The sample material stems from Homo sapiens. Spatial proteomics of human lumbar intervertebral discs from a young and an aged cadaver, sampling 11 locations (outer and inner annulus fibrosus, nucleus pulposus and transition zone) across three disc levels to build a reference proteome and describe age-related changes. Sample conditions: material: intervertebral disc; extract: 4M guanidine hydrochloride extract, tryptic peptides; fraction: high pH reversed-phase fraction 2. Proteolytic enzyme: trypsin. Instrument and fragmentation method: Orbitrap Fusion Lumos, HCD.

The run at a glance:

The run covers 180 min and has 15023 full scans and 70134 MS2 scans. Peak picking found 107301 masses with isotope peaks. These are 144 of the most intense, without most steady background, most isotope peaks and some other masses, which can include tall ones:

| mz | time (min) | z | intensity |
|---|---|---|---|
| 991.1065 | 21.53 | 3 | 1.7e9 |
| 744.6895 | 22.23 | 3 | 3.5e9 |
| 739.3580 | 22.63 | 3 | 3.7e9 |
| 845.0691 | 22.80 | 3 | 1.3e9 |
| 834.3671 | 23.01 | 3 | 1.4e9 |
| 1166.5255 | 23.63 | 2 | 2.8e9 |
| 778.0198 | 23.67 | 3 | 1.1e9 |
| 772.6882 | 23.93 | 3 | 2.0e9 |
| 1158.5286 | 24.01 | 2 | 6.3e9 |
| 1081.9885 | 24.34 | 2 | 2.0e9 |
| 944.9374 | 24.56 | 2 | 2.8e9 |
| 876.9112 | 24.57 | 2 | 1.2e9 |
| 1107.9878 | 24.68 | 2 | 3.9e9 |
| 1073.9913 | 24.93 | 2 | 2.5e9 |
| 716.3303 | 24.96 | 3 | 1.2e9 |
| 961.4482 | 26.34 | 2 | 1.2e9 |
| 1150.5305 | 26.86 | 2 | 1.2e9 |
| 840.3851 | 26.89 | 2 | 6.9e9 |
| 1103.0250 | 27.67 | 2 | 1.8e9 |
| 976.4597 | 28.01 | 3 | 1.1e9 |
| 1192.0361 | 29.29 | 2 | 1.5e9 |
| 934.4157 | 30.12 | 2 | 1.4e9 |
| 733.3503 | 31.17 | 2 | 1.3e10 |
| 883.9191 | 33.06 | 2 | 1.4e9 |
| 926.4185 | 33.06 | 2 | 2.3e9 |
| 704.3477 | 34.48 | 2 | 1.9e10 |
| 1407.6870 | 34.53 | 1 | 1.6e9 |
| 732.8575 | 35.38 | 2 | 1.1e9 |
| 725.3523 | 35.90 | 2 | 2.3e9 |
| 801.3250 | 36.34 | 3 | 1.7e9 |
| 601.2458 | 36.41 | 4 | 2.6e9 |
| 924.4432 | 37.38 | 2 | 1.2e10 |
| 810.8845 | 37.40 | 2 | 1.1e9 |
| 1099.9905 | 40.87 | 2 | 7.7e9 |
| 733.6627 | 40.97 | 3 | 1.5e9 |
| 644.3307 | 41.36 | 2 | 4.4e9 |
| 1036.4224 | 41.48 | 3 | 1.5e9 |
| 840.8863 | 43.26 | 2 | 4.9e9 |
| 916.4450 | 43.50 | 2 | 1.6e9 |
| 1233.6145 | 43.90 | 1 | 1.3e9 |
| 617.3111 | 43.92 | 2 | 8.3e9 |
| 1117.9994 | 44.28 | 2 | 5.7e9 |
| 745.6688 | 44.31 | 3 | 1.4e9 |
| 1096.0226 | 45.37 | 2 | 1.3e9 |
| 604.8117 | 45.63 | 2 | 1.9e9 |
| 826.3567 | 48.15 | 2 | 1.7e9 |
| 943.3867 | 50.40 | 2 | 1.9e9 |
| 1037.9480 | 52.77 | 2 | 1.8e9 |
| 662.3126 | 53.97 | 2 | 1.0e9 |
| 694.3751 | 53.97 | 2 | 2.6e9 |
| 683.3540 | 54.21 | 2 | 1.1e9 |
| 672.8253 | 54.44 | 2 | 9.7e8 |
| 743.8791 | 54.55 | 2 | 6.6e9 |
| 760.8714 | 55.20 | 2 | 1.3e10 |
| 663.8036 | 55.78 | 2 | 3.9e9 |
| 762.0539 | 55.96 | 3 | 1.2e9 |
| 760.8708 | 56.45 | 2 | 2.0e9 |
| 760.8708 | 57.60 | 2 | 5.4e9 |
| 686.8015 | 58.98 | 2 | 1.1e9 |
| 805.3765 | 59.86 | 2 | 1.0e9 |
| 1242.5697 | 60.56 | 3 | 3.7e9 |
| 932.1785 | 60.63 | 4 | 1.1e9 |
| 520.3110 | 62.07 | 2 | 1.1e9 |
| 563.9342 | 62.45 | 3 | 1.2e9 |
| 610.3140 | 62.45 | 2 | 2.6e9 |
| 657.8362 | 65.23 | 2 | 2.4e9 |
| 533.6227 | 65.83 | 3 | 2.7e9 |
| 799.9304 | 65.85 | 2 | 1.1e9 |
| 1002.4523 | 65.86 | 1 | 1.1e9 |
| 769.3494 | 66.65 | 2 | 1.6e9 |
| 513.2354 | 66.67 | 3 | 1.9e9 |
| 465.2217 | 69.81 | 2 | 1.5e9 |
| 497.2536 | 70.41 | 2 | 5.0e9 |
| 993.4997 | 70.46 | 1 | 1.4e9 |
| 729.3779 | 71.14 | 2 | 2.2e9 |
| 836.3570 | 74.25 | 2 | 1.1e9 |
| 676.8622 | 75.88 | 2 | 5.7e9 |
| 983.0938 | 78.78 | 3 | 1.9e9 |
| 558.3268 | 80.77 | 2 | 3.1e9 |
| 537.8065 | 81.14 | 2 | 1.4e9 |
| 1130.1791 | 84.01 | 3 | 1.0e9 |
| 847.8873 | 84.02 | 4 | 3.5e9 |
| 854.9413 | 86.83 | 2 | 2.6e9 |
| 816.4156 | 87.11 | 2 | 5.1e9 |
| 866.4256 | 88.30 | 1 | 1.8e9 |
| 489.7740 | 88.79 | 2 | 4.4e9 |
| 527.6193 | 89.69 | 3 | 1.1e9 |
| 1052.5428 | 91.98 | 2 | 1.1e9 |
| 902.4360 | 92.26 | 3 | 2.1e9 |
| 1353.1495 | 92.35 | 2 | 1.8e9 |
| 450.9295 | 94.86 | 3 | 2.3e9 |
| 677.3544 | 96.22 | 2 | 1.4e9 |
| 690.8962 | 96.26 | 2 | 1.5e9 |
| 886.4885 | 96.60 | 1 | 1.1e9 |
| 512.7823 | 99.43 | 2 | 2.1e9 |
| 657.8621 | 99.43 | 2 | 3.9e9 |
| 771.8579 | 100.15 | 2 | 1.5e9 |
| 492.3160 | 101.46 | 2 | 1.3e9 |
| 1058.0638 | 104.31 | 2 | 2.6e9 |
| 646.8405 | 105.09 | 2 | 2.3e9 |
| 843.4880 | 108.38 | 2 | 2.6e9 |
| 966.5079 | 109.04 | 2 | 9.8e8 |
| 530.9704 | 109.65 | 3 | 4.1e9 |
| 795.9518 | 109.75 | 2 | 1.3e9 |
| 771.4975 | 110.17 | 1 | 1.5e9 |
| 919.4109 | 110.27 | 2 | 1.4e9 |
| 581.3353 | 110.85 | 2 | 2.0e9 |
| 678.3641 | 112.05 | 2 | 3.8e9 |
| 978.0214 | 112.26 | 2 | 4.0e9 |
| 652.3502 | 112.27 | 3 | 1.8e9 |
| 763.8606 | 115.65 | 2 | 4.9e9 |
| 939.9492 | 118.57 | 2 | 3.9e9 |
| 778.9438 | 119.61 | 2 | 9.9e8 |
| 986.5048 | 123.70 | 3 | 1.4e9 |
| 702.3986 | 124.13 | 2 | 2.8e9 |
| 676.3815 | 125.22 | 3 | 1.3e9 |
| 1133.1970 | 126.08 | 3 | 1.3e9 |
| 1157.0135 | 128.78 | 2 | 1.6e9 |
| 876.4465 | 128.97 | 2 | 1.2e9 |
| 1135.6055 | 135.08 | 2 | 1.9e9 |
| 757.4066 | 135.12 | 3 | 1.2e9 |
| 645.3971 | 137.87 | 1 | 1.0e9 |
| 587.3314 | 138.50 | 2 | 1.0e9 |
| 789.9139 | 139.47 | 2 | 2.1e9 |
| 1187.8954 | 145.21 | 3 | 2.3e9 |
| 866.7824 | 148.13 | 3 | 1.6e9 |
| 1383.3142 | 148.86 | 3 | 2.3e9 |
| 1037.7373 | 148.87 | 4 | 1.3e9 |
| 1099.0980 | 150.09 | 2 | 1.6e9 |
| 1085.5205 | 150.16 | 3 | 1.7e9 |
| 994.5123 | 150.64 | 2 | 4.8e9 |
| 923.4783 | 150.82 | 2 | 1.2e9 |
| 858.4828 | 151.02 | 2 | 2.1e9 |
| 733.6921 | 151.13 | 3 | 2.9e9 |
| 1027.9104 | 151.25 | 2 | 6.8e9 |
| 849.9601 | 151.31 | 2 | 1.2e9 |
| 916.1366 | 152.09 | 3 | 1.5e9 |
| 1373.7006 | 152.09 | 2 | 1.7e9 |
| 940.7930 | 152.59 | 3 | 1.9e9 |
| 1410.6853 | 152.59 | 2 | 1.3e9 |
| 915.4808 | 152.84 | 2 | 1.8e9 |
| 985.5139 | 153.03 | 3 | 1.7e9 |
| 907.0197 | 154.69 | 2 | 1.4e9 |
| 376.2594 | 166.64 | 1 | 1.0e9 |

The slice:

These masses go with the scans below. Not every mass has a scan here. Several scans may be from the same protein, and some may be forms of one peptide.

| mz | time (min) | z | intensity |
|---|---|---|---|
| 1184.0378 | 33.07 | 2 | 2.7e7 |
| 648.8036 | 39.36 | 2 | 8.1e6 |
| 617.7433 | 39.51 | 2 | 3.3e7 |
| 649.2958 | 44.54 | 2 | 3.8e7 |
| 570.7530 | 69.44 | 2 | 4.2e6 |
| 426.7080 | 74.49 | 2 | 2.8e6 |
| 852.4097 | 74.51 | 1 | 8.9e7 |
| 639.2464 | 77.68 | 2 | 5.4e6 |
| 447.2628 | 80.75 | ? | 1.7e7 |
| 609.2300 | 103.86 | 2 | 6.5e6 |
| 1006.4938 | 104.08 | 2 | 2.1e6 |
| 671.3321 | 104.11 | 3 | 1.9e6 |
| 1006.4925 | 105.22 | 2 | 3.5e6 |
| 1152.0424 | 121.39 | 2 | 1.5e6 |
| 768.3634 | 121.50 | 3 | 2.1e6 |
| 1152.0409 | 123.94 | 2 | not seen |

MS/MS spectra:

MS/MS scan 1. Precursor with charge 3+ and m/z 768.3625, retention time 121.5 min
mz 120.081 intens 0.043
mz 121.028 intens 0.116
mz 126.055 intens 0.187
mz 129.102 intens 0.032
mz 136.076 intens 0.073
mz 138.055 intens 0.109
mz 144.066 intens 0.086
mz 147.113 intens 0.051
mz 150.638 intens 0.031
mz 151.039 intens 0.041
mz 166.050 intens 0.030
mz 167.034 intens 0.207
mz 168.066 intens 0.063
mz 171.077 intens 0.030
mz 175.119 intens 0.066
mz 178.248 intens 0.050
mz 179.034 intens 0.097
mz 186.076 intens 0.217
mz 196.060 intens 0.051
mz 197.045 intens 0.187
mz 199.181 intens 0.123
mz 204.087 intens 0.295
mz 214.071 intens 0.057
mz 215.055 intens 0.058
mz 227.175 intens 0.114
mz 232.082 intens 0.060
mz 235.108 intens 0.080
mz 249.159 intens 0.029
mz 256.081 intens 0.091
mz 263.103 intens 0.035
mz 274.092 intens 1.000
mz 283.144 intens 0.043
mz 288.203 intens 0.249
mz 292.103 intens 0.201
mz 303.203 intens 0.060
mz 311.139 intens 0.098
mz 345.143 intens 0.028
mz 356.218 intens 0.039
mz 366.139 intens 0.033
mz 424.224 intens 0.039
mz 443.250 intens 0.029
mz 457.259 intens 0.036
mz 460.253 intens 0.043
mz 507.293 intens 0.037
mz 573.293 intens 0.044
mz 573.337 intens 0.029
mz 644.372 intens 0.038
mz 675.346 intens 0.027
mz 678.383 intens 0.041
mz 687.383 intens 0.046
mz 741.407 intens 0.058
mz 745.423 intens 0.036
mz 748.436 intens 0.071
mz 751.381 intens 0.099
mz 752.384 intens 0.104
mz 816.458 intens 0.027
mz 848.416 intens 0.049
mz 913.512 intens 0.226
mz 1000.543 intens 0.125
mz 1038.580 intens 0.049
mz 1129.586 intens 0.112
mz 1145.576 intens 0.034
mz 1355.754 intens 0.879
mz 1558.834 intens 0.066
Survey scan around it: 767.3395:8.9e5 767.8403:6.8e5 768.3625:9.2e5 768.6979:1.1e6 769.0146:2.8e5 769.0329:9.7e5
Rank 1: LLESPATALGDIR + O-linked sugar of composition HexNAc1Hex1NeuAc2 (+947.323 Da) (site open) [very likely, 90%]
From: Cartilage intermediate layer protein 2 (CILP2, Q8IUL8)
Fragment ions:
138.055	HexNAc fragment oxonium
144.066	HexNAc fragment oxonium
168.066	HexNAc-2H2O oxonium
175.119	y1
186.076	HexNAc-H2O oxonium
199.181	a2
204.087	HexNAc oxonium
227.175	b2
274.092	NeuAc-H2O oxonium
288.203	y2
292.103	NeuAc oxonium
356.218	b3
366.139	HexHexNAc oxonium
443.250	b4
457.259	y9(2+)
460.253	y4
573.337	y5
644.372	y6
678.383	Y0(2+)
745.423	y7
816.458	y8
913.512	y9
1000.543	y10
1129.586	y11
1355.754	Y0
1558.834	Y1

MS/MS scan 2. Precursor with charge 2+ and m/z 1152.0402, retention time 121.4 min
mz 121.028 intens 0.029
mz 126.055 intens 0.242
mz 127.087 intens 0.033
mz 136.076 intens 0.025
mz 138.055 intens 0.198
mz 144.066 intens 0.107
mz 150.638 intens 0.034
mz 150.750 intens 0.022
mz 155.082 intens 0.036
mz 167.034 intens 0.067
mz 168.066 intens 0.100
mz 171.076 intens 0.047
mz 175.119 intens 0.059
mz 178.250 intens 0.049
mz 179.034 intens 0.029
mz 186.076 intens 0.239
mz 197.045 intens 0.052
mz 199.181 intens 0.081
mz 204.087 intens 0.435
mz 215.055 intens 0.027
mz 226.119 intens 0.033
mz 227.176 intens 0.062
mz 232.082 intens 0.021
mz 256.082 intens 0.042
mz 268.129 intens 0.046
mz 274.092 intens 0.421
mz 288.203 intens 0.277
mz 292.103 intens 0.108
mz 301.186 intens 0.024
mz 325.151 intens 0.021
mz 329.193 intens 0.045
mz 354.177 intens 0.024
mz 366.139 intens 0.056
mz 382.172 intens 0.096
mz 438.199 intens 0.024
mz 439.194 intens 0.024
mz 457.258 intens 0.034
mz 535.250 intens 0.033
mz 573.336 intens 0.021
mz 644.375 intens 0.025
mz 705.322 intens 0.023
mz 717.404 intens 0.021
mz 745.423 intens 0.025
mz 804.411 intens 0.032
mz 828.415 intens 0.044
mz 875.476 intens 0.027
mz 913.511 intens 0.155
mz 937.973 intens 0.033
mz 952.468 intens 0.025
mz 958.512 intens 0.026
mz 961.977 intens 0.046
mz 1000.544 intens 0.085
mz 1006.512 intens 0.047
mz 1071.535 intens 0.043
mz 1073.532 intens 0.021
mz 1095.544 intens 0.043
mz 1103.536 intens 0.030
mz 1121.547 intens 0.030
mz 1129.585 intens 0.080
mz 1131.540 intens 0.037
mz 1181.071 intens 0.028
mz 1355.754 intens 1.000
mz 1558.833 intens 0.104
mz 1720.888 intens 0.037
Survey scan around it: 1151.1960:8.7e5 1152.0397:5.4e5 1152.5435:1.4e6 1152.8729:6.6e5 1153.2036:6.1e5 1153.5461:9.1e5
Rank 1: LLESPATALGDIR with O-linked sugar of composition HexNAc1Hex1NeuAc2 (+947.323 Da) (unlocalised) [very likely, 90%]
From: Cartilage intermediate layer protein 2 (CILP2, Q8IUL8)
Fragment ions:
138.055	HexNAc fragment oxonium
144.066	HexNAc fragment oxonium
168.066	HexNAc-2H2O oxonium
175.119	y1
186.076	HexNAc-H2O oxonium
199.181	a2
204.087	HexNAc oxonium
227.176	b2
274.092	NeuAc-H2O oxonium
288.203	y2
292.103	NeuAc oxonium
366.139	HexHexNAc oxonium
457.258	y9(2+)
573.336	y5
644.375	y6
745.423	y7
913.511	y9
1000.544	y10
1129.585	y11
1355.754	Y0
1558.833	Y1

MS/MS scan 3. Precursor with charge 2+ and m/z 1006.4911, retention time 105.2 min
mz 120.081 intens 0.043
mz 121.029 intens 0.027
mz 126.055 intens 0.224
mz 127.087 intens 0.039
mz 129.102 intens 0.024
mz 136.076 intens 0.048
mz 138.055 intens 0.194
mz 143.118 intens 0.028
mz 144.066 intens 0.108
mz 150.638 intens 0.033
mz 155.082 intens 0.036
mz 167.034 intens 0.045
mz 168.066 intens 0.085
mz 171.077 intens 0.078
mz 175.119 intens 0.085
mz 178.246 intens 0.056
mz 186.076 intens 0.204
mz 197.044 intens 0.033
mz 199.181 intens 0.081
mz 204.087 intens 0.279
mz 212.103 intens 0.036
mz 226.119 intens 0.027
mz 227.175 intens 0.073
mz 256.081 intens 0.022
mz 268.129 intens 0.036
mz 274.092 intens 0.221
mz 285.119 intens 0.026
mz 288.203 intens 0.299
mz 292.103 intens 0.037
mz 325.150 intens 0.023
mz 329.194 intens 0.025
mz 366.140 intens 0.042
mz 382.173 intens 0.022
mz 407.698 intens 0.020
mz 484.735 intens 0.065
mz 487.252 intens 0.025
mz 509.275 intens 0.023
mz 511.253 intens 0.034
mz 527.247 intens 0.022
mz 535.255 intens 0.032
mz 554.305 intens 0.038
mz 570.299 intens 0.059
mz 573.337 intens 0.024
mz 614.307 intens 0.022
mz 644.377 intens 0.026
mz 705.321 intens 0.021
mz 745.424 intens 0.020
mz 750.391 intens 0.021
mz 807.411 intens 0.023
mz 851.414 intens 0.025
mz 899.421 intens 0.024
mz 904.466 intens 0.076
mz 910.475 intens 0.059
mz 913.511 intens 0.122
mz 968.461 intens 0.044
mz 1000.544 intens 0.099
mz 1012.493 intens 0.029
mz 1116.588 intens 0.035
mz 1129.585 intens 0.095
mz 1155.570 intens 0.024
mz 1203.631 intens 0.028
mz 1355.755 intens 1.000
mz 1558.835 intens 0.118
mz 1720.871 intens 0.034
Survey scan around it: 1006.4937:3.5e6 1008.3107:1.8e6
Rank 1: LLESPATALGDIR with O-linked sugar of composition HexNAc1Hex1NeuAc1 (+656.228 Da) (unlocalised) [very likely, 90%]
From: Cartilage intermediate layer protein 2 (CILP2, Q8IUL8)
Fragment ions:
138.055	HexNAc fragment oxonium
144.066	HexNAc fragment oxonium
168.066	HexNAc-2H2O oxonium
175.119	y1
186.076	HexNAc-H2O oxonium
199.181	a2
204.087	HexNAc oxonium
227.175	b2
274.092	NeuAc-H2O oxonium
288.203	y2
292.103	NeuAc oxonium
366.140	HexHexNAc oxonium
573.337	y5
644.377	y6
745.424	y7
913.511	y9
1000.544	y10
1129.585	y11
1355.755	Y0
1558.835	Y1

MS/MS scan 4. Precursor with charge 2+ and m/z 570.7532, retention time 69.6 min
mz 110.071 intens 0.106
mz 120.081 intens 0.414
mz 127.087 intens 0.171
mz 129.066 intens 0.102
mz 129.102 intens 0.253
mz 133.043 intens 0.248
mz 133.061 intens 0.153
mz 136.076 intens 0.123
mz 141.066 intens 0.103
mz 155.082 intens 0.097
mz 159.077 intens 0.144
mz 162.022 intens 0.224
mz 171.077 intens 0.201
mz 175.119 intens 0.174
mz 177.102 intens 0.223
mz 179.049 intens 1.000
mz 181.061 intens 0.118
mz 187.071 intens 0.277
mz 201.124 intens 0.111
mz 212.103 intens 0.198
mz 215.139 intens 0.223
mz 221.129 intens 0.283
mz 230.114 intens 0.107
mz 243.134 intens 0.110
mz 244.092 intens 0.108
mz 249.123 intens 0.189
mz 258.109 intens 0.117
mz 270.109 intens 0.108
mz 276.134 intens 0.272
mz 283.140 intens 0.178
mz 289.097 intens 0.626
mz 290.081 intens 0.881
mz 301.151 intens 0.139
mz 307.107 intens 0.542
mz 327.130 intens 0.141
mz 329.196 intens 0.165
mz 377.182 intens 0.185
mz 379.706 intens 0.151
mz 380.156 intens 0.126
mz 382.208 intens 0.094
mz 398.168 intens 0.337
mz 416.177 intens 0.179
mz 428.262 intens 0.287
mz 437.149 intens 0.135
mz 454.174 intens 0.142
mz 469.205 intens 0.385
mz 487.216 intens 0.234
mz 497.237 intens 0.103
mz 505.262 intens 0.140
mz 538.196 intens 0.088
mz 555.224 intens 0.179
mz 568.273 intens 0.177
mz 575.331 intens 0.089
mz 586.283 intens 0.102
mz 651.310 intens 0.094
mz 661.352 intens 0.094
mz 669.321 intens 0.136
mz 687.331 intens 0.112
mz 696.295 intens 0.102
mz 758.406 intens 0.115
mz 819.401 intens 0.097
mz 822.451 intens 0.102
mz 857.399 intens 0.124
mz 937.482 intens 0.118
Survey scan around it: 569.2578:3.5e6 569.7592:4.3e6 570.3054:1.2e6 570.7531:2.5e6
Rank 1: ADAGTAVTFQC(+57.02) [near certain, 99%]
From: Cartilage intermediate layer protein 2 (CILP2, Q8IUL8)
Fragment ions:
120.081	immonium F
129.066	int AG
133.043	immonium C(cam)
159.077	a2
179.049	y1
187.071	b2
201.124	int VT
221.129	int TF-CO
230.114	a3
244.092	int DAG
249.123	int TF
258.109	b3
276.134	int FQ
289.097	y2-H2O
290.081	y2-NH3
301.151	int AGTA
307.107	y2
377.182	int TFQ
398.168	b5-H2O
416.177	b5
437.149	y3-NH3
454.174	y3
469.205	b6-H2O
487.216	b6
538.196	y4-NH3
555.224	y4
568.273	b7-H2O
586.283	b7
669.321	b8-H2O
687.331	b8

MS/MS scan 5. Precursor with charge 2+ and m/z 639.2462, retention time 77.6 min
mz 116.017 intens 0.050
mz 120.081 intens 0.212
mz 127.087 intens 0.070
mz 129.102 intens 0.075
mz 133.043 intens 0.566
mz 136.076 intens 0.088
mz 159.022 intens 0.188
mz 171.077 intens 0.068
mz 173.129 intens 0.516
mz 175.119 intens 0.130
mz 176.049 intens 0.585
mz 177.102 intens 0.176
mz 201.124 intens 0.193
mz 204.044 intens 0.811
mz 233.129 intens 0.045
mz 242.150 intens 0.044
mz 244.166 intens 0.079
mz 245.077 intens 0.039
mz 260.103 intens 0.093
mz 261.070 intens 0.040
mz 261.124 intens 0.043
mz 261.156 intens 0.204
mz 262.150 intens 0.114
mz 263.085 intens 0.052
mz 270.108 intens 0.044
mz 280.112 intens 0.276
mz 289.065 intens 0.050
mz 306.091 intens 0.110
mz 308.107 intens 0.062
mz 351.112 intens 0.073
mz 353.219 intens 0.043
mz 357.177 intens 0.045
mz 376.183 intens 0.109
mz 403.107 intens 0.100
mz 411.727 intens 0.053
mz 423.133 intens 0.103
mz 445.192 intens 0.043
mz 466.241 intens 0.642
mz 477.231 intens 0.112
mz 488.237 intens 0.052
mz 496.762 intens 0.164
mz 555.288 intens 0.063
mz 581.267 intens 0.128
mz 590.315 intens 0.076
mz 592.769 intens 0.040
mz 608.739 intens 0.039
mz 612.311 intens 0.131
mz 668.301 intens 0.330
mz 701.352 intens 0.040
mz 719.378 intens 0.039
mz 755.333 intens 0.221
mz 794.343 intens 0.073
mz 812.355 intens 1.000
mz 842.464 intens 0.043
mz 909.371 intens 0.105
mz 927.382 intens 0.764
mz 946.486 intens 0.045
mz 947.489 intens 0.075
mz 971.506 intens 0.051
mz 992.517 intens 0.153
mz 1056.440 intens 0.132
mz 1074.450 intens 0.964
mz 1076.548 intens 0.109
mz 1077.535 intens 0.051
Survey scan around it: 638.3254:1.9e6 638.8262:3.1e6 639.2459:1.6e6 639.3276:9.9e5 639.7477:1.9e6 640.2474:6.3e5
Rank 1: (+43.01)-C(+57.02)FDGSSDGFSR [very likely, 90%]
From: Cartilage intermediate layer protein 2 (CILP2, Q8IUL8)
Fragment ions:
120.081	immonium F
133.043	immonium C(cam)
175.119	y1
176.049	a1
204.044	b1
262.150	y2
351.112	b2
466.241	y4
581.267	y5
668.301	y6
755.333	y7
794.343	y8-H2O
812.355	y8
909.371	y9-H2O
927.382	y9
1056.440	y10-H2O
1074.450	y10

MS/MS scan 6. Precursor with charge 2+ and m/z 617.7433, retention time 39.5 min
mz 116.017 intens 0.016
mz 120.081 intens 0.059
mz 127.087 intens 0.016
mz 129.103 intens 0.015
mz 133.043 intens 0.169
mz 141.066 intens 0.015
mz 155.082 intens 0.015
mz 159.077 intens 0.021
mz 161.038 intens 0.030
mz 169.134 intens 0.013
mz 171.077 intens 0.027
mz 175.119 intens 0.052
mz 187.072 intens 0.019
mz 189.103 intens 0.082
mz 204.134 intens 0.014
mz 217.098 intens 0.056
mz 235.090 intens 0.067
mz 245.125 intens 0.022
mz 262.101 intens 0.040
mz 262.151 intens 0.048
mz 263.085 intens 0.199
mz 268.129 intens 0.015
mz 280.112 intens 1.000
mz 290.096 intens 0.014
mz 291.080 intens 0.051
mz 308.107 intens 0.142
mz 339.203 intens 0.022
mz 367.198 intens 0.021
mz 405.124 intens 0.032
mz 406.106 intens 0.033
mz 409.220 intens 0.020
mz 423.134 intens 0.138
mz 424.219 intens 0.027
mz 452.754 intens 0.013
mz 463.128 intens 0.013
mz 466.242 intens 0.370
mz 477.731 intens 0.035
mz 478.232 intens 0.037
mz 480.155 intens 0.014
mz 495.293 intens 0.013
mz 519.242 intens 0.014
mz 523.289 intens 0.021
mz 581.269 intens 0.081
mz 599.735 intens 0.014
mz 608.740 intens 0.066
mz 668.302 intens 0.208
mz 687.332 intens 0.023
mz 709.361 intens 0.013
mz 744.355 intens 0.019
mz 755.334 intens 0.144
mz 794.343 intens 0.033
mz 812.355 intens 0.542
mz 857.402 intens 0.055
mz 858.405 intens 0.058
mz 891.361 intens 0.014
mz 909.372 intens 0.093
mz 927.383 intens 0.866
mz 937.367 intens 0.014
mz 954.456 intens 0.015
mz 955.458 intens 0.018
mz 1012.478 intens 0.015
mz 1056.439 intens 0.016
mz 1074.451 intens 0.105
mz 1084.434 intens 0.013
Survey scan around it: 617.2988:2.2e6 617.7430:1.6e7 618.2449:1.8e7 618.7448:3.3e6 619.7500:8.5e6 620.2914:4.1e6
Relative to scan 5, the neutral mass is about 43.01 Da lighter. Recurring here: scan 5's y2, y4, y5, y6, y7, y8, y9 and y10. Shifted by that mass: scan 5's b2 to 308.107.
Rank 1: C(+57.02)FDGSSDGFSR [near certain, 99%]
From: Cartilage intermediate layer protein 2 (CILP2, Q8IUL8)
Fragment ions:
120.081	immonium F
133.043	a1
175.119	y1
245.125	y2-NH3
262.151	y2
280.112	a2
290.096	b2-H2O
308.107	b2
405.124	b3-H2O
409.220	y3
423.134	b3
466.242	y4
480.155	b4
581.269	y5
608.740	parent-H2O(2+)
668.302	y6
755.334	y7
794.343	y8-H2O
812.355	y8
909.372	y9-H2O
927.383	y9
1056.439	y10-H2O
1074.451	y10

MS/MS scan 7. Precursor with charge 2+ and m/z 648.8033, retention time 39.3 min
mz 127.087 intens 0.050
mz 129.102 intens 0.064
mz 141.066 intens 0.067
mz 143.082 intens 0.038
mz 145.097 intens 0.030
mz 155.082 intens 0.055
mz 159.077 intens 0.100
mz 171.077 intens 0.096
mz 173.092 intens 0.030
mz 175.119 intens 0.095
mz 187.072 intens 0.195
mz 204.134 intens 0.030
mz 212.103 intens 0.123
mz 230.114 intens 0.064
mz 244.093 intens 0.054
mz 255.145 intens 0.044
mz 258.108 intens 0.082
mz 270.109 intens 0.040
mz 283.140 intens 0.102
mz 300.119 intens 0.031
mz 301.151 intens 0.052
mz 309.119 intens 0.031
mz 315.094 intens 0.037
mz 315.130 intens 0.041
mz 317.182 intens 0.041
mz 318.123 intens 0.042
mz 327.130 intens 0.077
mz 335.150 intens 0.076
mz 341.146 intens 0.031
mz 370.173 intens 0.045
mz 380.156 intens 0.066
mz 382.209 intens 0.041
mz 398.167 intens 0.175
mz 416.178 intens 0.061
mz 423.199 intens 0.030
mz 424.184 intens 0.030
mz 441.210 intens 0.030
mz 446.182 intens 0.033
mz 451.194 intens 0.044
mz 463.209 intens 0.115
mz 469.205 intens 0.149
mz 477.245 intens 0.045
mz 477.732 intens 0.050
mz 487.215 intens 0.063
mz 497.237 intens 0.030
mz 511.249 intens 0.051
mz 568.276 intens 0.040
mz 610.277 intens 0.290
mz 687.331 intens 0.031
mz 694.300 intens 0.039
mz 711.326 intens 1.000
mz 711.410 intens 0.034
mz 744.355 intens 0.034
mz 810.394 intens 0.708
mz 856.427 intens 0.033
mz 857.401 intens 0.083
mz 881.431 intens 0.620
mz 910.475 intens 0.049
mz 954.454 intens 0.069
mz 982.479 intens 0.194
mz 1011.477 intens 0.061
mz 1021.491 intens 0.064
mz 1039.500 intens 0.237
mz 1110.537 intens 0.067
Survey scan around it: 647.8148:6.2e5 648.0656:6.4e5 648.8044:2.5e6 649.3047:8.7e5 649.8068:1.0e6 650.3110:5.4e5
Relative to scan 4, this peptide measures about 156.10 Da heavier. The peaks in common include that scan's b2, b3, b5, b6 and b8. Shifted by that mass: scan 4's y1 to 335.150 (y2 here), y2 to 463.209 (y3 here), y3 to 610.277 (y4 here), y4 to 711.326 (y5 here).
Rank 1: ADAGTAVTFQC(+57.02)R [near certain, 99%]
From: Cartilage intermediate layer protein 2 (CILP2, Q8IUL8)
Fragment ions:
145.097	int TA-CO
155.082	int TA-H2O
159.077	a2
173.092	int TA
175.119	y1
187.072	b2
230.114	a3
244.093	int DAG
258.108	b3
301.151	int AGTA
315.130	b4
318.123	y2-NH3
335.150	y2
398.167	b5-H2O
416.178	b5
446.182	y3-NH3
463.209	y3
469.205	b6-H2O
487.215	b6
511.249	y9-H2O(2+)
568.276	b7-H2O
610.277	y4
687.331	b8
694.300	y5-NH3
711.326	y5
810.394	y6
881.431	y7
982.479	y8
1021.491	y9-H2O
1039.500	y9
1110.537	y10

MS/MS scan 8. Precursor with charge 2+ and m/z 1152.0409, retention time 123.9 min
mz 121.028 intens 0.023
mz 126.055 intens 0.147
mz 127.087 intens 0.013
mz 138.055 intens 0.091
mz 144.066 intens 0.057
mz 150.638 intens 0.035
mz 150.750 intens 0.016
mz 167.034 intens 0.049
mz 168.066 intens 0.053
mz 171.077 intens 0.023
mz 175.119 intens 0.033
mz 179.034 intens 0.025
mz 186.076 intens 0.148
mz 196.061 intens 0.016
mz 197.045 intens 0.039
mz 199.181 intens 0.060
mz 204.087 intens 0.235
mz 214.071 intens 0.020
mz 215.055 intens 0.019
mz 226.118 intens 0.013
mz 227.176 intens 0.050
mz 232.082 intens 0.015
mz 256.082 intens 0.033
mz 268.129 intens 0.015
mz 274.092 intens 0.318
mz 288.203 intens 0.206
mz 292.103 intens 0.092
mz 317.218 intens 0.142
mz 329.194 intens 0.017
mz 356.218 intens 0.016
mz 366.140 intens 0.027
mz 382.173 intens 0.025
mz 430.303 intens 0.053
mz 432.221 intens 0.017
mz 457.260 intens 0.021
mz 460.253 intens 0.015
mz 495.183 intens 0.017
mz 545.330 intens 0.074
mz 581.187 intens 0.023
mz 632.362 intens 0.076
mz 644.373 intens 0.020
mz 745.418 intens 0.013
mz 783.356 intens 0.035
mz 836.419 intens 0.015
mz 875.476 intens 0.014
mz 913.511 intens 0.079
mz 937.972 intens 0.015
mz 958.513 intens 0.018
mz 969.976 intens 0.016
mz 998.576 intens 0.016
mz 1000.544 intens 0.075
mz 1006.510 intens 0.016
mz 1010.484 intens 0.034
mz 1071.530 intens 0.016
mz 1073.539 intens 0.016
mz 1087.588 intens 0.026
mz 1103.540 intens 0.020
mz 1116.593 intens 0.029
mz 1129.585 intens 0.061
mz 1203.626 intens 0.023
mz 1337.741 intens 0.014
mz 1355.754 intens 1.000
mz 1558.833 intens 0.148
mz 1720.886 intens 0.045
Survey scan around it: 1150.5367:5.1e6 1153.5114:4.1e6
Rank 1: LLESPATALGDIR with O-linked sugar of composition HexNAc1Hex1NeuAc2 (+947.323 Da); the site is not settled [very likely, 90%]
From: Cartilage intermediate layer protein 2 (CILP2, Q8IUL8)
Fragment ions:
138.055	HexNAc fragment oxonium
144.066	HexNAc fragment oxonium
168.066	HexNAc-2H2O oxonium
175.119	y1
186.076	HexNAc-H2O oxonium
199.181	a2
204.087	HexNAc oxonium
227.176	b2
274.092	NeuAc-H2O oxonium
288.203	y2
292.103	NeuAc oxonium
356.218	b3
366.140	HexHexNAc oxonium
457.260	y9(2+)
460.253	y4
644.373	y6
745.418	y7
913.511	y9
1000.544	y10
1129.585	y11
1355.754	Y0
1558.833	Y1

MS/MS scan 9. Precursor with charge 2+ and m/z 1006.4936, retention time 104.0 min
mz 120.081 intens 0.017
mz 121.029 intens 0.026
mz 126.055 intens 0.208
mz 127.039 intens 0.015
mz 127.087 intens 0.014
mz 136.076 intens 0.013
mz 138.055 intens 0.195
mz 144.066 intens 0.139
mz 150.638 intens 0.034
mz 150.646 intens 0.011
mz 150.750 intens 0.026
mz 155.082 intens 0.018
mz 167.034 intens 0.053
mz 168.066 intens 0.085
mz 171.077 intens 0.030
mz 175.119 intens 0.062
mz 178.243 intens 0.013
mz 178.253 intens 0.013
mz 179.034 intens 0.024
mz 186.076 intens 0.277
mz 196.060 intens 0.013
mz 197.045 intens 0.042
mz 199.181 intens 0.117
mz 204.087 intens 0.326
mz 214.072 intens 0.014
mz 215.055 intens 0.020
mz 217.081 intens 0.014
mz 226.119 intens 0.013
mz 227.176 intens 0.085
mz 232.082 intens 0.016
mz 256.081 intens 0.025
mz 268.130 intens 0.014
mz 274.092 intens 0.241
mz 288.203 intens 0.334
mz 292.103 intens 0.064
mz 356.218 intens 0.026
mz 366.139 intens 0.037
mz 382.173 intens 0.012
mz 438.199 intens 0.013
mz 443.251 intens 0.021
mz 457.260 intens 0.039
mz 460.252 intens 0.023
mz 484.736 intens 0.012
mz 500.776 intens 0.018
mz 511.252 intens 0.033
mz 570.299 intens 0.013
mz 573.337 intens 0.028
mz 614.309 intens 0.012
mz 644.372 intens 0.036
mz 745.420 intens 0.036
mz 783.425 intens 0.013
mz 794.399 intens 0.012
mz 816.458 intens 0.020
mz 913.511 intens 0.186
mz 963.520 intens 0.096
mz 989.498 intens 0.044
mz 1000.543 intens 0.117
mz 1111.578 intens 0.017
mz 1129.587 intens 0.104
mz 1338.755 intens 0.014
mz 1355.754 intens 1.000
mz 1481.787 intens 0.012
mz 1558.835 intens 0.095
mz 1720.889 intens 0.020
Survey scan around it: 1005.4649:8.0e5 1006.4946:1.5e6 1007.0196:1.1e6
Rank 1: LLESPATALGDIR plus O-linked sugar of composition HexNAc1Hex1NeuAc1 (+656.228 Da), site not determined [very likely, 90%]
From: Cartilage intermediate layer protein 2 (CILP2, Q8IUL8)
Fragment ions:
138.055	HexNAc fragment oxonium
144.066	HexNAc fragment oxonium
168.066	HexNAc-2H2O oxonium
175.119	y1
186.076	HexNAc-H2O oxonium
199.181	a2
204.087	HexNAc oxonium
217.081	int ES
227.176	b2
274.092	NeuAc-H2O oxonium
288.203	y2
292.103	NeuAc oxonium
356.218	b3
366.139	HexHexNAc oxonium
443.251	b4
457.260	y9(2+)
460.252	y4
500.776	y10(2+)
573.337	y5
644.372	y6
745.420	y7
783.425	b8
816.458	y8
913.511	y9
1000.543	y10
1111.578	y11-H2O
1129.587	y11
1355.754	Y0
1558.835	Y1

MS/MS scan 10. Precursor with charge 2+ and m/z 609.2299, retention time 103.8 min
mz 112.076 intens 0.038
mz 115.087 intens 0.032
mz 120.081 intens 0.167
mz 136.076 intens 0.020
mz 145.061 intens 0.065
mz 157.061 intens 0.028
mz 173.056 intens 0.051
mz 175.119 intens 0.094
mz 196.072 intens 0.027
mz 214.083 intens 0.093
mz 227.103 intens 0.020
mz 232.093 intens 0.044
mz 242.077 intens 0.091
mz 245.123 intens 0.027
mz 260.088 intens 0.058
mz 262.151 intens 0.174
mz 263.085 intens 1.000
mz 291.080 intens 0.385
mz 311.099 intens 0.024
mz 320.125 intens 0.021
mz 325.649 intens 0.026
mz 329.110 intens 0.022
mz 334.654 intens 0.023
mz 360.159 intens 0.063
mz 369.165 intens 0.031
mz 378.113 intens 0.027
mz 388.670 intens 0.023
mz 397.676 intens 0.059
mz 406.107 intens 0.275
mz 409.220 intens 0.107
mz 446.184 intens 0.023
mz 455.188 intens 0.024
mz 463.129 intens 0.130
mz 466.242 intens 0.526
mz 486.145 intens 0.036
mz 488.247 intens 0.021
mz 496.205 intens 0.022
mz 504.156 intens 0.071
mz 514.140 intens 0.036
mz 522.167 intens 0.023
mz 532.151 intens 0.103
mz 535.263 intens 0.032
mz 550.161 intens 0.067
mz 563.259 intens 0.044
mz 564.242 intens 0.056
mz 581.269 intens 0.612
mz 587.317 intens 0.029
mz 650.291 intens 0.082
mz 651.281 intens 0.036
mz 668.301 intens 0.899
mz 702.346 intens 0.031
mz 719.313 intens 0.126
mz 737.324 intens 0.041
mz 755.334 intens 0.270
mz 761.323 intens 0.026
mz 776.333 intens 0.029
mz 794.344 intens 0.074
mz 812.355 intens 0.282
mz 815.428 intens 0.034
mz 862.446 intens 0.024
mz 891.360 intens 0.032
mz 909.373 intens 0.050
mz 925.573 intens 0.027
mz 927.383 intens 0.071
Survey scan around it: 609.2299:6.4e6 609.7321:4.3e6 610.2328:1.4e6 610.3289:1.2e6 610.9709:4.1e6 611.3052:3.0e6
Against scan 6, this peptide measures about 17.03 Da lighter. Recurring here: scan 6's y2, y3, y4, y5, y6, y7, y8 and y9. Moved by the same mass: that scan's b2 to 291.080, b3 to 406.107, b4 to 463.129.
Rank 1: C(+39.99)FDGSSDGFSR [likely, 75%]
From: Cartilage intermediate layer protein 2 (CILP2, Q8IUL8), if the peptide is right
Fragment ions:
120.081	immonium F
145.061	int GS
173.056	int DG
175.119	y1
214.083	int GSS-H2O
232.093	int GSS
242.077	int DGS-H2O
245.123	y2-NH3
260.088	int DGS
262.151	y2
263.085	a2
291.080	b2
320.125	int FDG
325.649	y6-H2O(2+)
334.654	y6(2+)
369.165	y7-H2O(2+)
378.113	a3
397.676	y8-H2O(2+)
406.107	b3
409.220	y3
455.188	y9-H2O(2+)
463.129	b4
466.242	y4
522.167	a5
532.151	b5-H2O
550.161	b5
563.259	y5-H2O
564.242	y5-NH3
581.269	y5
650.291	y6-H2O
651.281	y6-NH3
668.301	y6
737.324	y7-H2O
755.334	y7
794.344	y8-H2O
812.355	y8
909.373	y9-H2O
927.383	y9

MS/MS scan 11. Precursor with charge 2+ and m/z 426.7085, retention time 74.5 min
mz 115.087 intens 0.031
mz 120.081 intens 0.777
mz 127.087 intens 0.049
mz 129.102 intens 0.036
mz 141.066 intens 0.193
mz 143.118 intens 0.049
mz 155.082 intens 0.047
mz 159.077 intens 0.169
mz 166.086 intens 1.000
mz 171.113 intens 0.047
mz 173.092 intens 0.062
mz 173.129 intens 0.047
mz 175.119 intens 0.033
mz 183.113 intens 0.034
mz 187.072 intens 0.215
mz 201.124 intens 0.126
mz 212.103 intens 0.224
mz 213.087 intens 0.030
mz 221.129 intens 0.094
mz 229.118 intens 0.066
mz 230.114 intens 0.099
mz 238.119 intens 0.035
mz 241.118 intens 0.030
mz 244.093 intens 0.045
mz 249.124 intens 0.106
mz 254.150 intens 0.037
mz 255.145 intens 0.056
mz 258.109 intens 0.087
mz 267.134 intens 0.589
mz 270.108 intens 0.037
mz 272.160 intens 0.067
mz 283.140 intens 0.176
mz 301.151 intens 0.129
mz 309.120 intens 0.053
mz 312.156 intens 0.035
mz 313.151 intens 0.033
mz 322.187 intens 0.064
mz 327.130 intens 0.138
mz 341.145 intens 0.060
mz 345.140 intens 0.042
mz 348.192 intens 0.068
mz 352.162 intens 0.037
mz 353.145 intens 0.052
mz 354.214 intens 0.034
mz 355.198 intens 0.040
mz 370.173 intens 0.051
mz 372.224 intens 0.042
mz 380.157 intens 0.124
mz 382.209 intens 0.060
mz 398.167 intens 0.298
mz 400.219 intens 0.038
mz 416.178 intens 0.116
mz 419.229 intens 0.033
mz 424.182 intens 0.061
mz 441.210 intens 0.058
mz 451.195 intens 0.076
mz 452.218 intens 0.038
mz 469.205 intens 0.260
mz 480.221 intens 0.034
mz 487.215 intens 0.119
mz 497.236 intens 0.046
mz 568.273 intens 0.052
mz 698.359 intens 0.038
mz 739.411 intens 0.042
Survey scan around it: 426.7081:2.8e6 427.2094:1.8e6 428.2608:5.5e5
Compared with scan 4, the neutral mass is about 288.09 Da lighter. The peaks in common include scan 4's b2, b3, b5 and b6. Moved by the same mass: scan 4's y3 to 166.086 (y1 here), y4 to 267.134 (y2 here).
Rank 1: ADAGTAVTF [near certain, 99%]
From: Cartilage intermediate layer protein 2 (CILP2, Q8IUL8)
Fragment ions:
120.081	immonium F
143.118	int AV-CO
155.082	int TA-H2O
159.077	a2
166.086	y1
171.113	int AV
173.092	int TA
173.129	int VT-CO
183.113	int VT-H2O
187.072	b2
201.124	int VT
230.114	a3
244.093	int DAG
249.124	y2-H2O
254.150	int TAV-H2O
258.109	b3
267.134	y2
272.160	int TAV
301.151	int AGTA
345.140	int DAGT
348.192	y3-H2O
398.167	b5-H2O
416.178	b5
419.229	y4-H2O
469.205	b6-H2O
487.215	b6
568.273	b7-H2O

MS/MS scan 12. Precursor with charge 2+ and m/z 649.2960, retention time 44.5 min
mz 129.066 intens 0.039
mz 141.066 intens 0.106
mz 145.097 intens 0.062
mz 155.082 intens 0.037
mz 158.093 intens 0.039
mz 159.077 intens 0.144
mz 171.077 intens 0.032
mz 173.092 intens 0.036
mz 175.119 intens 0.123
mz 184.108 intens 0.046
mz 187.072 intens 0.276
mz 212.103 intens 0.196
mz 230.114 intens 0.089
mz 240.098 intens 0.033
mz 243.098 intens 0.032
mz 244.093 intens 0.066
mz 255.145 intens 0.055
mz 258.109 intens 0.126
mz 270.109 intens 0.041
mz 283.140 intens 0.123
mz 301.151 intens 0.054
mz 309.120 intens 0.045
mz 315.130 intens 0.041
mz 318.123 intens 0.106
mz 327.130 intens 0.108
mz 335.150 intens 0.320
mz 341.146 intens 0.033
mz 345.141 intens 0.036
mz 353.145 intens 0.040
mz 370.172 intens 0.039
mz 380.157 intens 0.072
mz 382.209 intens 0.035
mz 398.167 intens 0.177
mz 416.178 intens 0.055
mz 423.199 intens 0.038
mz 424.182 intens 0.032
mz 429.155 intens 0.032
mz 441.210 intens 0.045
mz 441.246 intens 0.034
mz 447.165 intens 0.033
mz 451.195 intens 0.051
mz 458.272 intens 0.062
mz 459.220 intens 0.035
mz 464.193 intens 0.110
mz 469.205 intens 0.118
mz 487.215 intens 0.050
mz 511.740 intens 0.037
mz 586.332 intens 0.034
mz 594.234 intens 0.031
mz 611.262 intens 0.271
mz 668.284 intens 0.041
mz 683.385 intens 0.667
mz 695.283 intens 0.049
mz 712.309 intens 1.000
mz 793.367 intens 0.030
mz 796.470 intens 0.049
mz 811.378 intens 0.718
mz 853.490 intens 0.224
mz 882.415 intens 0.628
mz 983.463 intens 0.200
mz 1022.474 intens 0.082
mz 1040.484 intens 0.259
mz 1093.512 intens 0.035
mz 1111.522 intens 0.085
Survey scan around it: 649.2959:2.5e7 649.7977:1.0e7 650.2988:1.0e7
Relative to scan 7, the neutral mass is about 0.99 Da heavier. Shared peaks include that scan's b2, b3, b4, b5, b6, y1 and y2. Shifted by that mass: scan 7's y3 to 464.193, y4 to 611.262, y5 to 712.309, y6 to 811.378, y7 to 882.415.
Rank 1: ADAGTAVTFQ(+0.98)C(+57.02)R [near certain, 99%]
From: Cartilage intermediate layer protein 2 (CILP2, Q8IUL8)
Fragment ions:
129.066	int AG
145.097	int TA-CO
155.082	int TA-H2O
158.093	y1-NH3
159.077	a2
173.092	int TA
175.119	y1
187.072	b2
230.114	a3
240.098	b3-H2O
244.093	int DAG
258.109	b3
301.151	int AGTA
315.130	b4
318.123	y2-NH3
335.150	y2
345.141	int DAGT
398.167	b5-H2O
416.178	b5
447.165	y3-NH3
459.220	a6
464.193	y3
469.205	b6-H2O
487.215	b6
511.740	y9-H2O(2+)
594.234	y4-NH3
611.262	y4
695.283	y5-NH3
712.309	y5
793.367	y6-H2O
811.378	y6
882.415	y7
983.463	y8
1022.474	y9-H2O
1040.484	y9
1093.512	y10-H2O
1111.522	y10

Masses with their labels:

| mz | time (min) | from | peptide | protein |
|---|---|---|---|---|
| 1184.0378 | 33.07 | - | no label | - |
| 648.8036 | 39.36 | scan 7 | ADAGTAVTFQC(+57.02)R | CILP2 |
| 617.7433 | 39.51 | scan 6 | C(+57.02)FDGSSDGFSR | CILP2 |
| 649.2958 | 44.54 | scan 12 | ADAGTAVTFQ(+0.98)C(+57.02)R | CILP2 |
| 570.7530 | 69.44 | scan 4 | ADAGTAVTFQC(+57.02) | CILP2 |
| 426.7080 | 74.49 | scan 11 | ADAGTAVTF | CILP2 |
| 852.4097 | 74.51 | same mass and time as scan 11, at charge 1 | ADAGTAVTF | CILP2 |
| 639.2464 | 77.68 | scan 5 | (+43.01)-C(+57.02)FDGSSDGFSR | CILP2 |
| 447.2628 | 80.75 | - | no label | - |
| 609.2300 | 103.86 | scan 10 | C(+39.99)FDGSSDGFSR (uncertain) | CILP2, if the peptide is right |
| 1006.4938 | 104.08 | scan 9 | LLESPATALGDIR and O-linked sugar of composition HexNAc1Hex1NeuAc1 (+656.228 Da), position not fixed by the fragments | CILP2 |
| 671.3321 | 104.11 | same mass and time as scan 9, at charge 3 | LLESPATALGDIR with O-linked sugar of composition HexNAc1Hex1NeuAc1 (+656.228 Da); the site is not settled | CILP2 |
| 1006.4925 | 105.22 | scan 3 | LLESPATALGDIR plus O-linked sugar of composition HexNAc1Hex1NeuAc1 (+656.228 Da), site not determined | CILP2 |
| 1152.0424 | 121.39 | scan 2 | LLESPATALGDIR and O-linked sugar of composition HexNAc1Hex1NeuAc2 (+947.323 Da), position not fixed by the fragments | CILP2 |
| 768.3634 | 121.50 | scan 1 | LLESPATALGDIR with O-linked sugar of composition HexNAc1Hex1NeuAc2 (+947.323 Da) (unlocalised) | CILP2 |
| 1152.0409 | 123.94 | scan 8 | LLESPATALGDIR, carrying O-linked sugar of composition HexNAc1Hex1NeuAc2 (+947.323 Da) at an undetermined site | CILP2 |

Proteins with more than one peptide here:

- Scans 1, 2, 3, 4, 5, 6, 7, 8, 9, 11 and 12: 5 peptides of Cartilage intermediate layer protein 2 (CILP2, Q8IUL8). These scans cover residues 1080-1090, 1094-1105 and 1118-1130 of its 1156 residues. Scan 10 may belong here too.